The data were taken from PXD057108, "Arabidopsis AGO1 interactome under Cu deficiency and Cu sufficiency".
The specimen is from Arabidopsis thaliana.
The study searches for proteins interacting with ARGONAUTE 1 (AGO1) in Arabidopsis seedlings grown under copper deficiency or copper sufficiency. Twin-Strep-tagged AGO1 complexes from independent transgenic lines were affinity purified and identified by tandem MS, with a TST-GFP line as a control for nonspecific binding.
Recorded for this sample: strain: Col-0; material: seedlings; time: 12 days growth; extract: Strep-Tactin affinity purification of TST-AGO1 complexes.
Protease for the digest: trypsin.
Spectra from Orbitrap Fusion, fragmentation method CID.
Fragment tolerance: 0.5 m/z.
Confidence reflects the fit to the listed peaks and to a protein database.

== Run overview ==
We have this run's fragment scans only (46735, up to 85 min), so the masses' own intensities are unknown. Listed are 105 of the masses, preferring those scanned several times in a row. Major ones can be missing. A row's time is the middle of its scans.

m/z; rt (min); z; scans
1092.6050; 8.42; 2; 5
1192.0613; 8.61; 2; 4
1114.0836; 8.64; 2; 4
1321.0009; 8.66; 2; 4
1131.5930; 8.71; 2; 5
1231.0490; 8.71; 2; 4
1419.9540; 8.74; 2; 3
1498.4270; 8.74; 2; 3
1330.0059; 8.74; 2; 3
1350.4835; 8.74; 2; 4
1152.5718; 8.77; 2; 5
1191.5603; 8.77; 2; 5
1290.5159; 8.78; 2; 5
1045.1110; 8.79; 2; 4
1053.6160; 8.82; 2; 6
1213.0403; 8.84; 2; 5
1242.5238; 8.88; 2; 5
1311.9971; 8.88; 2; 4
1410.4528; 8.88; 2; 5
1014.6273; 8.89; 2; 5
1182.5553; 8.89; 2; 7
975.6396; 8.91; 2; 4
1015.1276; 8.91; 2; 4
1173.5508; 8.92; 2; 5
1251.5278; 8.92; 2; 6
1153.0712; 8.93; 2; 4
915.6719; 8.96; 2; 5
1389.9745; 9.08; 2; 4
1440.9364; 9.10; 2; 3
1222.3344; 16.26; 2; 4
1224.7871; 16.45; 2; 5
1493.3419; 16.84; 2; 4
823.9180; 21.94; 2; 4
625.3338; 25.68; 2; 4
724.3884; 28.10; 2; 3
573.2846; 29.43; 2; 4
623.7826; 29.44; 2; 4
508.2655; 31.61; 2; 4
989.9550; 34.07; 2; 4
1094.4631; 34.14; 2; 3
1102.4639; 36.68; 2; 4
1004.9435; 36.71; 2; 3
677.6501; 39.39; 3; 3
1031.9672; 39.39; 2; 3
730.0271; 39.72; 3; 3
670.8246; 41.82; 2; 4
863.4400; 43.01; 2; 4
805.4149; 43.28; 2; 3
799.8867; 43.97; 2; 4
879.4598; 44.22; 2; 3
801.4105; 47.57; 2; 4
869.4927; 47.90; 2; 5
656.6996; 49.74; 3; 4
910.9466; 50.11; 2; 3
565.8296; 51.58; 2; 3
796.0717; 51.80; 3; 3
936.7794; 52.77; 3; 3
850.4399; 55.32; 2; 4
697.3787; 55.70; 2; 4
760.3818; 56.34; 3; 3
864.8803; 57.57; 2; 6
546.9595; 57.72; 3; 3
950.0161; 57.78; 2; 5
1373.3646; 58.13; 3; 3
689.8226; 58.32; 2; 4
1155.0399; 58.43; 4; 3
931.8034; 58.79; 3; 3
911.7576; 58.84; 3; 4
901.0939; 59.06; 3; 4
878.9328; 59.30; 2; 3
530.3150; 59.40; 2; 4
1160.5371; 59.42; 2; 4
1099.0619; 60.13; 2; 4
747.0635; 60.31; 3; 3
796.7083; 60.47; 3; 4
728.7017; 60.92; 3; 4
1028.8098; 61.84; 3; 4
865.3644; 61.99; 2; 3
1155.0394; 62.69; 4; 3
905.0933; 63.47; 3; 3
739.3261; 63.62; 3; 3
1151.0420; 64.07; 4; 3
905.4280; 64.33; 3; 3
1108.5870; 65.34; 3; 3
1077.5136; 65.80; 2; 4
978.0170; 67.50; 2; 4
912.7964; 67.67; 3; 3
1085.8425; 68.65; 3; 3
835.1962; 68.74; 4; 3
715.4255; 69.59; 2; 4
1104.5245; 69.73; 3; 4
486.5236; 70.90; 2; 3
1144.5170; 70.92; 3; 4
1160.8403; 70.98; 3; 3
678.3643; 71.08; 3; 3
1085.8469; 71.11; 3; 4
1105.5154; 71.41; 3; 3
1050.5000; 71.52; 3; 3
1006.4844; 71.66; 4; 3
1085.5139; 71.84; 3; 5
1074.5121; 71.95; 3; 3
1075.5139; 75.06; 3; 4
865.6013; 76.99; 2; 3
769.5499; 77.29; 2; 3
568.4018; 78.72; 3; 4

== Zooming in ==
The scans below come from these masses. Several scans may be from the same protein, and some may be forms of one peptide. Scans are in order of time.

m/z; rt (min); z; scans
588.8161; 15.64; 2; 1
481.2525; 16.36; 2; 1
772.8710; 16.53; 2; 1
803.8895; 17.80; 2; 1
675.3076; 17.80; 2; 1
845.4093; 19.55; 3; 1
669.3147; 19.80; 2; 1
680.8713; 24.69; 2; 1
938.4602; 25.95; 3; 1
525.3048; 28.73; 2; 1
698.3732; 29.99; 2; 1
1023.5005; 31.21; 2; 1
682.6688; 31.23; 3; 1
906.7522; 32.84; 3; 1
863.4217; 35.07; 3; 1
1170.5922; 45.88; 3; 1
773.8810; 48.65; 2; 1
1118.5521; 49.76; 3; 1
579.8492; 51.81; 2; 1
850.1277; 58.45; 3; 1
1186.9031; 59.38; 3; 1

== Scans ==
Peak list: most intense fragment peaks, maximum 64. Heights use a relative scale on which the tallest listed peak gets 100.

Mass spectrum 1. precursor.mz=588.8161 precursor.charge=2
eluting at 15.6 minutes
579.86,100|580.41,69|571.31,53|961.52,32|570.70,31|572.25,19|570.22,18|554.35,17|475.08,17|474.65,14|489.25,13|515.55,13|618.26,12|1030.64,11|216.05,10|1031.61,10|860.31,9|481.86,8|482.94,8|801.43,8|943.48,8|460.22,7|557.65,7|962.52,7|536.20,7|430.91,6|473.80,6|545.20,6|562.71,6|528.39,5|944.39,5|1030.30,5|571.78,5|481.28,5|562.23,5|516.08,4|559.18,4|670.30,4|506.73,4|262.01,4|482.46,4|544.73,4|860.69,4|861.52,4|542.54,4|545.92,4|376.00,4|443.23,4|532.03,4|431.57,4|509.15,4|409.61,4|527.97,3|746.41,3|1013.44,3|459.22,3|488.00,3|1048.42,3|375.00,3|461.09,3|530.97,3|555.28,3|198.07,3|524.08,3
Top hit: SKTNKELNDK - confident
Protein: Photosystem I reaction center subunit N, chloroplastic (PSAN, P49107)
Labelled peaks: precursor-H2O++ 579.86, y8 961.52, y4 489.25, y5 618.26, b9 1030.64, b2 216.05, y7 860.31, b7 801.43, y8-H2O 943.48, y8 isotope 962.52, y8++ 481.28, b6-H2O 670.30, y2 262.01, y6 746.41, b9-NH3 1013.44, b2-H2O 198.07

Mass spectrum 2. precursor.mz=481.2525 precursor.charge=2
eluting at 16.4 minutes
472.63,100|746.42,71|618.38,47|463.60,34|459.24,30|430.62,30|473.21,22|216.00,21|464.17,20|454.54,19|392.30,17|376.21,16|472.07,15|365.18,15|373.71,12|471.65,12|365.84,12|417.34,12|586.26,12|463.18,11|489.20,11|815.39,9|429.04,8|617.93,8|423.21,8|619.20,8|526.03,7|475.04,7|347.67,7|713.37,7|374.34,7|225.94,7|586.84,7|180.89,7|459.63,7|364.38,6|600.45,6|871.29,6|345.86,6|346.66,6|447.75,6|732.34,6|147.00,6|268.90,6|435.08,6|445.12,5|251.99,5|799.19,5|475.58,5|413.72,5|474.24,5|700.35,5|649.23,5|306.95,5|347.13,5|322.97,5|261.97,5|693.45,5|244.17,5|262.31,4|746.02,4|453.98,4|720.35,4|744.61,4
Compared with scan 1, this peptide measures about 215.13 Da lighter. The peaks in common include that scan's y4, y5 and y6. Moved by the same mass, divided by the ion's charge: that scan's b7 to 586.26 (b5 here), b9 to 815.39 (b7 here), y8++ to 373.71 (y6++ here).
Top hit: TNKELNDK - confident
Protein: Photosystem I reaction center subunit N, chloroplastic (PSAN, P49107)
Labelled peaks: precursor-H2O++ 472.63, y6 746.42, y5 618.38, y7++ 430.62, b4 473.21, b2 216.00, y3 376.21, y6++ 373.71, b5 586.26, y4 489.20, b7 815.39, y5 isotope 619.20, y1 147.00, b4 isotope 474.24, b6 700.35, y2-H2O 244.17

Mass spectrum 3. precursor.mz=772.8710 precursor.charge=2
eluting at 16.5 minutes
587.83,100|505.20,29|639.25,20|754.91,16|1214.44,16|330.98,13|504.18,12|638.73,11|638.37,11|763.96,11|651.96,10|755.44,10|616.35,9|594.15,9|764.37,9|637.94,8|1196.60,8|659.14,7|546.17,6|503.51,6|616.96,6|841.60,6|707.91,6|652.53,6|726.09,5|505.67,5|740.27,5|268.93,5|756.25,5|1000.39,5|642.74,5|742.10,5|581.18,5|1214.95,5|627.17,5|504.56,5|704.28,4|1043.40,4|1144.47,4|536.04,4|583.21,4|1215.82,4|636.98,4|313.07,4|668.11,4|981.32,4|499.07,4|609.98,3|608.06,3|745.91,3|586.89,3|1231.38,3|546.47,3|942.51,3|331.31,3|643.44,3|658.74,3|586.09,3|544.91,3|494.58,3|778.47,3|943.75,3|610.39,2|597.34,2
Top hit: GGQASTTTHSASQPSK - confident
Protein: Protein TIME FOR COFFEE (TIC, Q94KE2)
Labelled peaks: b13 1214.44, y3 330.98, precursor-H2O++ 763.96, y13++ 651.96, y12++ 616.35, y5 546.17, y10 1043.40, y11 1144.47, y3-H2O 313.07, b11-H2O 981.32, y12 1231.38, y9 942.51, b7-NH3 586.09

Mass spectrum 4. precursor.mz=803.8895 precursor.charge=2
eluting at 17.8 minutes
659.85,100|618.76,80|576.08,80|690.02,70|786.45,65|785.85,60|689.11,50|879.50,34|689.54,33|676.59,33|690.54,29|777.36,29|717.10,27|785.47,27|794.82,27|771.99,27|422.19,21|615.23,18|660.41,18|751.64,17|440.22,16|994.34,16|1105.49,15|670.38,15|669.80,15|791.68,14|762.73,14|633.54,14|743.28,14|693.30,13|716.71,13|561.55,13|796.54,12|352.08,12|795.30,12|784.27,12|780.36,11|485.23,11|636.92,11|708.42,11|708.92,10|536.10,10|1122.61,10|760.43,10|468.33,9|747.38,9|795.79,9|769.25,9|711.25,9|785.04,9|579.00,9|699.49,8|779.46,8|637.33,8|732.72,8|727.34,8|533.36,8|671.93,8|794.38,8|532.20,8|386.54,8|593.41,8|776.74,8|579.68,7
Top hit: SSNPVQDKNSQSTSK - confident
Protein: Protein TIME FOR COFFEE (TIC, Q94KE2)
Labelled peaks: y12++ 659.85, y8 879.50, y13++ 717.10, precursor-H2O++ 794.82, y4 422.19, y8++ 440.22, y9 994.34, y10-NH3 1105.49, b5 485.23, y10 1122.61, y14++ 760.43, b5-NH3 468.33, b7-NH3 711.25, y6 637.33, y5-NH3 533.36, y5-H2O 532.20, b11++ 593.41

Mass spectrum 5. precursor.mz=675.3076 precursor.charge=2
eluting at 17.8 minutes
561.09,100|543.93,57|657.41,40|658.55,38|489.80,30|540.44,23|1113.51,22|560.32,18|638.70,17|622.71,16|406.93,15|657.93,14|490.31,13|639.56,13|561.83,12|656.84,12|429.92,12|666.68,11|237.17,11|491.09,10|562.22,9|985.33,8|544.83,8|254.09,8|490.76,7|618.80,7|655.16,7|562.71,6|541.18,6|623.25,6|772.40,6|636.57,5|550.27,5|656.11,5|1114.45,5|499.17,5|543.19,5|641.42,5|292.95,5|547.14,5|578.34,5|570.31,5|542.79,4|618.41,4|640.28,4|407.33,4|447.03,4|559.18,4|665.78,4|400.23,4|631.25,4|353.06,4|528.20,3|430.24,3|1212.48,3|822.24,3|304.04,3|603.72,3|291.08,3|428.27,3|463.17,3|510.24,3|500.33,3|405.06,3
Top hit: HVKYEDDNSSR - confident
Protein: Protein TIME FOR COFFEE (TIC, Q94KE2)
Labelled peaks: b5 657.41, y9 1113.51, y5-H2O 560.32, b2 237.17, y8 985.33, b6 772.40, y9 isotope 1114.45, y5 578.34, b5-NH3 640.28, b4 528.20, y10 1212.48, y4 463.17, b4-H2O 510.24

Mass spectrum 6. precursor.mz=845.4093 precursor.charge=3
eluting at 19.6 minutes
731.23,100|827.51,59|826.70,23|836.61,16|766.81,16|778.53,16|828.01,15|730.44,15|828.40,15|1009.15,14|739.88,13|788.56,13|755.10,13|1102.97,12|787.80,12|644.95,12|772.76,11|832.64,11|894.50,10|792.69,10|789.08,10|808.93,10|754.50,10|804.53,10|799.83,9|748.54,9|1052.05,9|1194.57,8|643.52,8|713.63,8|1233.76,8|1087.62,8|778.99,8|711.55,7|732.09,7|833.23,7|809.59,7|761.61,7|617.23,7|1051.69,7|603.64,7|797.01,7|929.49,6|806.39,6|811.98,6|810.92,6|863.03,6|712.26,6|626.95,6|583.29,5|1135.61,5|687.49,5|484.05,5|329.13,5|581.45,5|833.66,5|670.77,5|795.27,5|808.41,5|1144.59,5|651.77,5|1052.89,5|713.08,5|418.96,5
Top hit: TTASASSAANKGGQASTTTHSASQPSK - probable
Protein: Protein TIME FOR COFFEE (TIC, Q94KE2)
Labelled peaks: y17-H2O++ 828.01, b9-H2O 730.44, b24++ 1102.97, b18-H2O++ 787.80, y24+++ 754.50, b9 or y24-H2O+++ 748.54, y22++ 1052.05, b26++ 1194.57, y6 617.23, y19++ 929.49, y11 1144.59, y13++ 651.77

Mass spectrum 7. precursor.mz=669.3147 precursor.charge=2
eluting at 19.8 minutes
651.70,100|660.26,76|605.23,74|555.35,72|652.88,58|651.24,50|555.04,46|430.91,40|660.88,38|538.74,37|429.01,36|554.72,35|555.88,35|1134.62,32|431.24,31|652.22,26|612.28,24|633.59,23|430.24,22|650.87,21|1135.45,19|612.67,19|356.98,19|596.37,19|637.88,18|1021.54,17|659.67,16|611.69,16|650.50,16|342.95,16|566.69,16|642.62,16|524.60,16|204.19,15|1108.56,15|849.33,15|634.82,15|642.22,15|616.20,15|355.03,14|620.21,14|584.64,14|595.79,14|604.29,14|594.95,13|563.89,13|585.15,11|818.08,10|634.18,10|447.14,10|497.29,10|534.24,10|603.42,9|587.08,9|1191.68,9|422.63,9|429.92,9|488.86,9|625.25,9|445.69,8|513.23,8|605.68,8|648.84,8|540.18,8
Top hit: GATSGDDKLSSDGK - confident
Protein: Oligouridylate-binding protein 1C (UBP1C, Q9LJH8)
Labelled peaks: precursor-H2O++ 660.26, y12++ 605.23, y11++ 555.04, b12 1134.62, b12 isotope 1135.45, b13++ or y12-H2O++ 596.37, y10 1021.54, y2 204.19, y11 1108.56, y8 849.33, b7 604.29, b13 or y12-H2O 1191.68

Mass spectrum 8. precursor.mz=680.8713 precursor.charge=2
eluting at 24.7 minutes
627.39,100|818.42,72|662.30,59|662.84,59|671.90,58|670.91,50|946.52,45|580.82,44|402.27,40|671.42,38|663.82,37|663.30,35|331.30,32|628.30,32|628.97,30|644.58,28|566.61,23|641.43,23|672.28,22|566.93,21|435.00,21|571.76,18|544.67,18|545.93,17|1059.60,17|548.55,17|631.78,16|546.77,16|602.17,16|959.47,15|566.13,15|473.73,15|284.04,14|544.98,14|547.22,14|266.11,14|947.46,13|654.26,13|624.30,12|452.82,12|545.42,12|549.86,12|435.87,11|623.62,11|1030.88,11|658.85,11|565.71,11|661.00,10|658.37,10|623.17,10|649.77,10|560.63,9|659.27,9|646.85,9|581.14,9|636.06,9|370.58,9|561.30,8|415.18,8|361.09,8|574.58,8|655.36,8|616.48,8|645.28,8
Top hit: VTTIKSEAEAPSK - confident
Protein: Protein TIME FOR COFFEE (TIC, Q94KE2)
Labelled peaks: y8 818.42, precursor-H2O++ 671.90, y9 946.52, y11++ 580.82, y4 402.27, y3 331.30, y10 1059.60, b9 959.47, y9++ 473.73, y9 isotope 947.46, b4 415.18

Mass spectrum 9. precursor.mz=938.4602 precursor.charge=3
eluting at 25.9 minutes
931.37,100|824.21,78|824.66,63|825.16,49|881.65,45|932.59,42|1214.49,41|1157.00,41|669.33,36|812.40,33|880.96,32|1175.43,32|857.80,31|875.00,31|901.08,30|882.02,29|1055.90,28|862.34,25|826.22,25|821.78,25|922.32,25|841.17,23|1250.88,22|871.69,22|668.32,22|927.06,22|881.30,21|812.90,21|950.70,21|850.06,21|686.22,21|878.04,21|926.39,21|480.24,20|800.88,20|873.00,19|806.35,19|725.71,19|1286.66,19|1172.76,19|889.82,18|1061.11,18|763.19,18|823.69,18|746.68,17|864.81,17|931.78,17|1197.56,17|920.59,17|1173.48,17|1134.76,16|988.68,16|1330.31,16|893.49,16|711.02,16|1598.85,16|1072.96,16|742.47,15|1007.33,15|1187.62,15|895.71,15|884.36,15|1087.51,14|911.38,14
Top hit: GGQASTTTHSASQPSKNLQPASAASSAGGR isolated at M+1 - possible; else GGQASTTTHSASQPSKN[+0.9840]LQPASAASSAGGR - unlikely
Protein: Protein TIME FOR COFFEE (TIC, Q94KE2), if the peptide is right
Labelled peaks under the best match: y11 931.37, b9-NH3 824.21, b13 1214.49, y27+++ 857.80, b9 841.17, b8-H2O 686.22, y14 1286.66, y13 1172.76, y9 763.19, y25-H2O++ or b13-NH3 1197.56, y17 1598.85, b10-NH3 911.38

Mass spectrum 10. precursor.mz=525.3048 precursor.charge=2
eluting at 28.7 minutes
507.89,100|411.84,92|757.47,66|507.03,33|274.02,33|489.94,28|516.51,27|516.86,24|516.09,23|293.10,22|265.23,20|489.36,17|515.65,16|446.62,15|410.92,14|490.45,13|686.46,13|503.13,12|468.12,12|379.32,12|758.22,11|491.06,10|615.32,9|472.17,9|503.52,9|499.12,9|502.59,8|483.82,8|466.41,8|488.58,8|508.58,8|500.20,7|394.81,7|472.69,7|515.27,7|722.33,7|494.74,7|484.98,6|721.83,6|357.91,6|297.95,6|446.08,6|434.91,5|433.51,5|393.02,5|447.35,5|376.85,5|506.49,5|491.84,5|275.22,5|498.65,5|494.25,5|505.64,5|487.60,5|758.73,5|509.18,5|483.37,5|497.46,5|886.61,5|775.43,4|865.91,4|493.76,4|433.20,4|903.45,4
Top hit: YEAAQVLKK - confident
Protein: Endonuclease or glycosyl hydrolase (AN1_LOCUS16600, A0A654FJZ8)
Labelled peaks: y7 757.47, precursor-H2O++ 516.51, b2 293.10, a2 265.23, y6 686.46, y7++ 379.32, b7-NH3 758.22, y5 615.32, b7 775.43, b8 903.45

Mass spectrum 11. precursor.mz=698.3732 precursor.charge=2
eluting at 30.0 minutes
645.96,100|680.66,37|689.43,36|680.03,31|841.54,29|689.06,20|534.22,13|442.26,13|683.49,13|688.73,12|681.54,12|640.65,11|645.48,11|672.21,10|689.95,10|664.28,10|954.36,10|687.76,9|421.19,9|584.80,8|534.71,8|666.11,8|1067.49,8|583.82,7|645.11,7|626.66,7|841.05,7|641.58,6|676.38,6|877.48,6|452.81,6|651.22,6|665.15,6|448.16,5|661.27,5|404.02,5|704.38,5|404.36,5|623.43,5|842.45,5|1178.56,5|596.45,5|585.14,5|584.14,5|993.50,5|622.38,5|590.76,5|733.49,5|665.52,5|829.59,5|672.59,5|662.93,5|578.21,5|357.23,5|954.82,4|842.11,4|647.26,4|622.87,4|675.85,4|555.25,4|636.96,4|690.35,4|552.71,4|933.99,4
Top hit: GSAILIHGQDQTR - confident
Protein: DEAD-box ATP-dependent RNA helicase 9, mitochondrial (RH9, Q9LUW6)
Labelled peaks: precursor-H2O++ 689.43, y7 841.54, y9++ 534.22, b5 442.26, y8 954.36, y7++ 421.19, y9 1067.49, b9 877.48, y6 704.38, y3 404.36, y5 647.26, b6 555.25

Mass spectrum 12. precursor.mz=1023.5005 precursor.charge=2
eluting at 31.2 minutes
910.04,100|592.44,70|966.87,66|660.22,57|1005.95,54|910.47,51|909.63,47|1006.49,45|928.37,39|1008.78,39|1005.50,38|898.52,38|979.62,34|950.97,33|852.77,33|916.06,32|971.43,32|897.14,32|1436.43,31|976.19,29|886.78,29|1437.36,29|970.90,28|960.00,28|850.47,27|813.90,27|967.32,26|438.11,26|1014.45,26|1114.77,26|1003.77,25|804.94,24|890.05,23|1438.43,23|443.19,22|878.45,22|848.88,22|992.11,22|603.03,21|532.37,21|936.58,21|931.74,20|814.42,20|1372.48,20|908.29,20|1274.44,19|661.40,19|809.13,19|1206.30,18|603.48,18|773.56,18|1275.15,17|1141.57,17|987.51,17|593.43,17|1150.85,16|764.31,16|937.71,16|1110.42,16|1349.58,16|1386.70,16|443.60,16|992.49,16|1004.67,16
Top hit: TNEKHSEAAAAYIEAQQGK - probable
Protein: Transcriptional corepressor LEUNIG_HOMOLOG (LUH, O48847)
Labelled peaks: y6 660.22, y17++ 916.06, b8 897.14, y14 1436.43, y14 isotope 1437.36, precursor-H2O++ 1014.45, y6 isotope 661.40, b7-NH3 809.13, b11 1110.42, y13 1349.58

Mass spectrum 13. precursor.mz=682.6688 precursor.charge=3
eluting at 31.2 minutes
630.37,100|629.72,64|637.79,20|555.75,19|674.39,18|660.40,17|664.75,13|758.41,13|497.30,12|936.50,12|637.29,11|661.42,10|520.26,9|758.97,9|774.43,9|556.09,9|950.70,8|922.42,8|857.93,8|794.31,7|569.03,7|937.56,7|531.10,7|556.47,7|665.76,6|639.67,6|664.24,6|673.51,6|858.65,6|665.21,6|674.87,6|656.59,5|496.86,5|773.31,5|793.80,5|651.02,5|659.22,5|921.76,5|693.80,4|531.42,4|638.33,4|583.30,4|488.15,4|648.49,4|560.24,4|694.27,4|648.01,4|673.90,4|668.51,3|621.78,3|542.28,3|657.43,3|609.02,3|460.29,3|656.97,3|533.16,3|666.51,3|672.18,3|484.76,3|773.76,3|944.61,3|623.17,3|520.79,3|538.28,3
Top hit: TNEKHSEAAAAYIEAQQGK - confident
Protein: Transcriptional corepressor LEUNIG_HOMOLOG (LUH, O48847)
Labelled peaks: b12++ 637.79, b11++ 555.75, y6 660.40, b14++ 758.41, y8 936.50, b10++ 520.26, b18++ 950.70, y8 isotope 937.56, y4 460.29

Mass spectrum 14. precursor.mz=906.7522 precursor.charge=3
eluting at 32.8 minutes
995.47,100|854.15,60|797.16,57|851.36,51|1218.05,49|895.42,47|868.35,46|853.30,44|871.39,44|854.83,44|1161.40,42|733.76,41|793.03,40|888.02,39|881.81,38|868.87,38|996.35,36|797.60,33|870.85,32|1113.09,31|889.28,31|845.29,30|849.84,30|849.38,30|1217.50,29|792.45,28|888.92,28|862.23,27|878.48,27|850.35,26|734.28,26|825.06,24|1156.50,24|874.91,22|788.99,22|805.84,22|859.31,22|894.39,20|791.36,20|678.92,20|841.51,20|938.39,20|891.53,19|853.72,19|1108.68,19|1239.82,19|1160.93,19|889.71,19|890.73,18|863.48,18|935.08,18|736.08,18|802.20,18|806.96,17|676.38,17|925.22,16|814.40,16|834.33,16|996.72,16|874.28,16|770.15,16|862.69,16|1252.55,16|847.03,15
Top hit: GNLNPKDGQQNANDGSIGSPMQSSSSK - probable
Protein: Transcriptional corepressor LEUNIG_HOMOLOG (LUH, O48847)
Labelled peaks: y10 995.47, y8 851.36, y24++ 1218.05, b14++ 733.76, y26+++ 888.02, y10 isotope 996.35, b16++ 805.84, y9 938.39, y11 1108.68, b13++ 676.38, y8-NH3 or y17++ 834.33, b17++ 862.69, y13 1252.55

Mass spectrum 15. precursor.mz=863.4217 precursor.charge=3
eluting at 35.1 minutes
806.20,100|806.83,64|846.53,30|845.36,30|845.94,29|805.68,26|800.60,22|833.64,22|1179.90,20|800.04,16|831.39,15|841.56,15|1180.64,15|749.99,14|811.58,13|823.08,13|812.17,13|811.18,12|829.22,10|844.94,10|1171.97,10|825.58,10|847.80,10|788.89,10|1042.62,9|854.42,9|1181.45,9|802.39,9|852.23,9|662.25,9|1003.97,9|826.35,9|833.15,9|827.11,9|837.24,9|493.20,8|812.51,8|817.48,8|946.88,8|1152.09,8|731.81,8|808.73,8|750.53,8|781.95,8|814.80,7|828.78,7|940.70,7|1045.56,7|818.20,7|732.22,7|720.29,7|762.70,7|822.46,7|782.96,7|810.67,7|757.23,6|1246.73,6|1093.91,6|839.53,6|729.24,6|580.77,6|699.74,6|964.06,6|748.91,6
Top hit: TKGPVVSNGSGFPDHNMTTSPAGTTK - probable
Protein: Protein TIME FOR COFFEE (TIC, Q94KE2)
Labelled peaks: y9-NH3 846.53, y9-H2O 845.36, y16++ 831.39, b16-H2O++ 788.89, b17-H2O++ 854.42, y20++ 1003.97

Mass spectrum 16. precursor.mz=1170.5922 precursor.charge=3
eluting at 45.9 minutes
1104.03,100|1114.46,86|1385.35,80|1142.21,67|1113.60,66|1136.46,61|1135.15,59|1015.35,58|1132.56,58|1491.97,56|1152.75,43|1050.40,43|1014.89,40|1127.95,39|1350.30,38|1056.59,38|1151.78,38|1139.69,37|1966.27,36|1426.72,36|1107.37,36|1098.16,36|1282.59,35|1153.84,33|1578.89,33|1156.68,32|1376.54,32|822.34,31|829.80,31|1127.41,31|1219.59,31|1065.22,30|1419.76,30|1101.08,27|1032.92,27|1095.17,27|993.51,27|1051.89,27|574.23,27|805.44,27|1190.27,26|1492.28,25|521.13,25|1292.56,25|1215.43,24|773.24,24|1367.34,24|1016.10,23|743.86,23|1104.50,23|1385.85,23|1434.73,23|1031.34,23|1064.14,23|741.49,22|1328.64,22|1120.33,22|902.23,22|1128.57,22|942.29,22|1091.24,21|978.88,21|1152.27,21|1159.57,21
Top hit: AESLQLVANQTTPKPGSEIPSSQPLDSNSDSRR - probable
Protein: Endonuclease or glycosyl hydrolase (AN1_LOCUS16600, A0A654FJZ8)
Labelled peaks: y31+++ 1104.03, y26++ 1385.35, y19++ 1015.35, y21++ 1127.95, b15 1578.89, y10++ 574.23, y24++ 1292.56, y14++ 773.24, y27++ 1434.73, b7 or b14++ 741.49

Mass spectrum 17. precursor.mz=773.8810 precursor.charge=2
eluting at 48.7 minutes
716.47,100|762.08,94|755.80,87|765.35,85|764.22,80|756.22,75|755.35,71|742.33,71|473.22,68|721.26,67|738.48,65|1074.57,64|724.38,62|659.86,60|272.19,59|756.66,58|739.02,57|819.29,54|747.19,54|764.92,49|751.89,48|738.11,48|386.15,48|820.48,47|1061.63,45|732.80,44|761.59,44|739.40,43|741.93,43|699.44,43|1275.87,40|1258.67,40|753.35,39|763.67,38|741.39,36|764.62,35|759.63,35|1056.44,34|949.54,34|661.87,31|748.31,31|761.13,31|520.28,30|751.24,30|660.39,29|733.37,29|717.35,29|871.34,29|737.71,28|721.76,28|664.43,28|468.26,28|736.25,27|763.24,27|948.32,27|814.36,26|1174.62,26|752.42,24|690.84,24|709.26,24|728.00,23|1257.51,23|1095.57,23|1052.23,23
Top hit: GSEVLDSC[+57.0215]LISNPR - probable
Protein: Protein SOSEKI 5 (SOK5, Q9FJF5)
Labelled peaks: y4 473.22, b10 1074.57, y2 272.19, precursor-H2O++ 764.92, y3 386.15, y9 1061.63, y6 699.44, a7 660.39, b5-H2O 468.26, y10 1174.62, b12-H2O 1257.51

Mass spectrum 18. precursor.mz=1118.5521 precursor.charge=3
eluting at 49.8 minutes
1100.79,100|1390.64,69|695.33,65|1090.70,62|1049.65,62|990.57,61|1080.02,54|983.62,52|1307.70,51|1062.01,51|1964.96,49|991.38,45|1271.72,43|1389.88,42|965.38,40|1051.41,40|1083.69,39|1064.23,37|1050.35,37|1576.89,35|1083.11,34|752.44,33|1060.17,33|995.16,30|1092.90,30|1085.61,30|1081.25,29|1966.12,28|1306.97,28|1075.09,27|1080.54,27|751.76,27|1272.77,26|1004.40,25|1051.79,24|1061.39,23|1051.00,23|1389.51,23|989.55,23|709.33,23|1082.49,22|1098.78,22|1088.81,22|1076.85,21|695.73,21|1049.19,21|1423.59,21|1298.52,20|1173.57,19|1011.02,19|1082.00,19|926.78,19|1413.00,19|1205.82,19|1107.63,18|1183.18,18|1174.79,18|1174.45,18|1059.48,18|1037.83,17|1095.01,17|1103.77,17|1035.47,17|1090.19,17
Top hit: AESLQLVANQTTPKPGSEIPSSQPLDSNSDSR - probable
Protein: Endonuclease or glycosyl hydrolase (AN1_LOCUS16600, A0A654FJZ8)
Labelled peaks: y13++ 695.33, y20++ 1049.65, y9 990.57, b19 1964.96, y9 isotope 991.38, y24++ 1271.72, y13 1389.88, b19 isotope 1966.12, b21++ 1075.09, b18++ or b9 926.78, y11 or y23-H2O++ 1205.82, y31+++ 1095.01

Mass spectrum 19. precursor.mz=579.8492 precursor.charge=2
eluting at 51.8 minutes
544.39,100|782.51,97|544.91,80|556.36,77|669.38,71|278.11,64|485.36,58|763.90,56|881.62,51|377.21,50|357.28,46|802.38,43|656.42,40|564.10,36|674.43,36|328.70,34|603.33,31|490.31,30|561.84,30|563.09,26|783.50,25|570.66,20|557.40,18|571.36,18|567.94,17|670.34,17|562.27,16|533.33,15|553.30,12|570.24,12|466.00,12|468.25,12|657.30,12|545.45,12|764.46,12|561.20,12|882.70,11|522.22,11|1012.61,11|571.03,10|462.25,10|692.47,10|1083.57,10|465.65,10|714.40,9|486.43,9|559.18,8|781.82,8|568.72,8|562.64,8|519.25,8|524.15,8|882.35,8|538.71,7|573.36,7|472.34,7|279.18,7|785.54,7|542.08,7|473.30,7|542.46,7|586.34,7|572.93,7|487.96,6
Top hit: YNVLLAQPLK - confident
Protein: Endonuclease or glycosyl hydrolase (AN1_LOCUS16600, A0A654FJZ8)
Labelled peaks: y7 782.51, y5 556.36, y6 669.38, b2 278.11, y4 485.36, y8 881.62, b3 377.21, y3 357.28, b7 802.38, b6-H2O 656.42, b6 674.43, b5 603.33, b4 490.31, y7 isotope 783.50, y5 isotope 557.40, y6 isotope 670.34, y4-NH3 468.25, b6-H2O isotope 657.30, b9 1012.61, a4 462.25, y4 isotope 486.43, b8-NH3 882.35, b4-H2O 472.34, b7-NH3 785.54, b5-NH3 586.34

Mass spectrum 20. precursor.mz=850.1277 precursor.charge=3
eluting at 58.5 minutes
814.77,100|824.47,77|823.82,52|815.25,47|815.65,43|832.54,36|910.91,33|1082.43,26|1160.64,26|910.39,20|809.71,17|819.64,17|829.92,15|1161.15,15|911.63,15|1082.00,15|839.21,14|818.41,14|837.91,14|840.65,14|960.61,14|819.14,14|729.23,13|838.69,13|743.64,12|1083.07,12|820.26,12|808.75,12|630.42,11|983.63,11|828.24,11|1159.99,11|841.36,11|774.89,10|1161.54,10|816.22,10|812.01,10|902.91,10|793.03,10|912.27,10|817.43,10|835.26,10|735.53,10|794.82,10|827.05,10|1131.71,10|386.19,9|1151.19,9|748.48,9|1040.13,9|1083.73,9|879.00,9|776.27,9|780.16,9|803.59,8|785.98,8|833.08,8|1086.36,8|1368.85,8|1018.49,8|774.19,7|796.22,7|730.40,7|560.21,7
Top hit: STTSLQTIGAIKSYHHQAQHLVK - possible; else EPRHNNIVSNITSFVPLVQQQK - unlikely
Protein: T19E23.9 (Q9SHF1), if the peptide is right
Labelled peaks under the best match: y7 823.82, b8 832.54, y8 or b10 960.61, y13++ or b15++ 794.82, b15-H2O++ or y13-H2O++ 785.98

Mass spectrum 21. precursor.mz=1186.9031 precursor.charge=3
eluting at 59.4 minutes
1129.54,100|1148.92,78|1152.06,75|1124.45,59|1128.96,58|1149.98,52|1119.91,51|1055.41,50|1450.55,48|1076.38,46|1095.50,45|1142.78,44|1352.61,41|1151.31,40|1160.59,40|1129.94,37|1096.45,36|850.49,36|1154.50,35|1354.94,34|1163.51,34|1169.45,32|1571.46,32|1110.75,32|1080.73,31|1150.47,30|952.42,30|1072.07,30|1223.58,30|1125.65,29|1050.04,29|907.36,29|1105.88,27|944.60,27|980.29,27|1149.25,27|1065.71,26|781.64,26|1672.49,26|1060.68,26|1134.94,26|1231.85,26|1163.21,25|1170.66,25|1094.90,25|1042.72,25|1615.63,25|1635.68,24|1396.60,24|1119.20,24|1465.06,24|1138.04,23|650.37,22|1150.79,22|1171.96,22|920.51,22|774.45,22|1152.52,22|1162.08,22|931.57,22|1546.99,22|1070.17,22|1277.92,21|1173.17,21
Top hit: TSGGN[+0.9840]GGQSIAFSNKQDLADASVSAVTSGSIVDSSSR - possible; else TSGGNGGQSIAFSNKQDLADASVSAVTSGSIVDSSSR isolated at M+1 - unlikely; else TSGGNGGQ[+0.9840]SIAFSNKQDLADASVSAVTSGSIVDSSSR - unlikely
Protein: Protein TIME FOR COFFEE (TIC, Q94KE2), if the peptide is right
Labelled peaks under the best match: y35+++ 1124.45, y29++ 1450.55, y22++ 1076.38, y11 1095.50, y14 1352.61, y11 isotope 1096.45, y8 850.49, b29++ 1354.94, y32++ 1571.46, b26-H2O++ 1223.58, y9 907.36, y6 650.37, b11 931.57

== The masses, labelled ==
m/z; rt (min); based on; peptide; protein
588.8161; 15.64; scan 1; SKTNKELNDK; PSAN
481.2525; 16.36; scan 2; TNKELNDK; PSAN
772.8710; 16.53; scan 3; GGQASTTTHSASQPSK; TIC
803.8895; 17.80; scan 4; SSNPVQDKNSQSTSK; TIC
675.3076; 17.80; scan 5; HVKYEDDNSSR; TIC
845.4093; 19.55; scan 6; TTASASSAANKGGQASTTTHSASQPSK; TIC
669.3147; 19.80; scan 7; GATSGDDKLSSDGK; UBP1C
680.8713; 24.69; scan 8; VTTIKSEAEAPSK; TIC
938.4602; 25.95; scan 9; GGQASTTTHSASQPSKNLQPASAASSAGGR isolated at M+1 (only a guess); TIC, if the peptide is right
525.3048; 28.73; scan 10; YEAAQVLKK; Endonuclease or glycosyl hydrolase (A0A654FJZ8)
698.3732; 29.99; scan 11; GSAILIHGQDQTR; RH9
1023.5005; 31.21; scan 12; TNEKHSEAAAAYIEAQQGK; LUH
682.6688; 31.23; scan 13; TNEKHSEAAAAYIEAQQGK; LUH
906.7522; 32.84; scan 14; GNLNPKDGQQNANDGSIGSPMQSSSSK; LUH
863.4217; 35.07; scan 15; TKGPVVSNGSGFPDHNMTTSPAGTTK; TIC
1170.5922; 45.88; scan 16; AESLQLVANQTTPKPGSEIPSSQPLDSNSDSRR; Endonuclease or glycosyl hydrolase (A0A654FJZ8)
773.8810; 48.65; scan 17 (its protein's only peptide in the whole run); GSEVLDSC[+57.0215]LISNPR; SOK5 (rests on one peptide)
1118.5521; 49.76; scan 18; AESLQLVANQTTPKPGSEIPSSQPLDSNSDSR; Endonuclease or glycosyl hydrolase (A0A654FJZ8)
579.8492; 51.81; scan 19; YNVLLAQPLK; Endonuclease or glycosyl hydrolase (A0A654FJZ8)
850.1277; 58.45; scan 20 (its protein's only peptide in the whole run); STTSLQTIGAIKSYHHQAQHLVK (uncertain); T19E23.9 (Q9SHF1), if the peptide is right (rests on one peptide)
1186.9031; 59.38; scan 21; TSGGN[+0.9840]GGQSIAFSNKQDLADASVSAVTSGSIVDSSSR (uncertain); TIC, if the peptide is right

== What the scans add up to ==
- Scans 1 and 2: 2 peptides of Photosystem I reaction center subunit N, chloroplastic (PSAN, P49107). These scans cover residues 96-105 of its 171 residues.
- Scans 3, 4, 5, 6, 8 and 15: 6 peptides of Protein TIME FOR COFFEE (TIC, Q94KE2). These scans cover residues 387-410, 715-729, 1219-1244 and 1367-1393 of its 1550 residues. Scans 9 and 21 may belong here too.
- Scans 10, 16, 18 and 19: 4 peptides of Endonuclease or glycosyl hydrolase (AN1_LOCUS16600, A0A654FJZ8). These scans cover residues 146-155, 183-215 and 606-614 of its 673 residues.
- Scans 12, 13 and 14: 2 peptides of Transcriptional corepressor LEUNIG_HOMOLOG (LUH, O48847). These scans cover residues 67-85 and 321-347 of its 787 residues.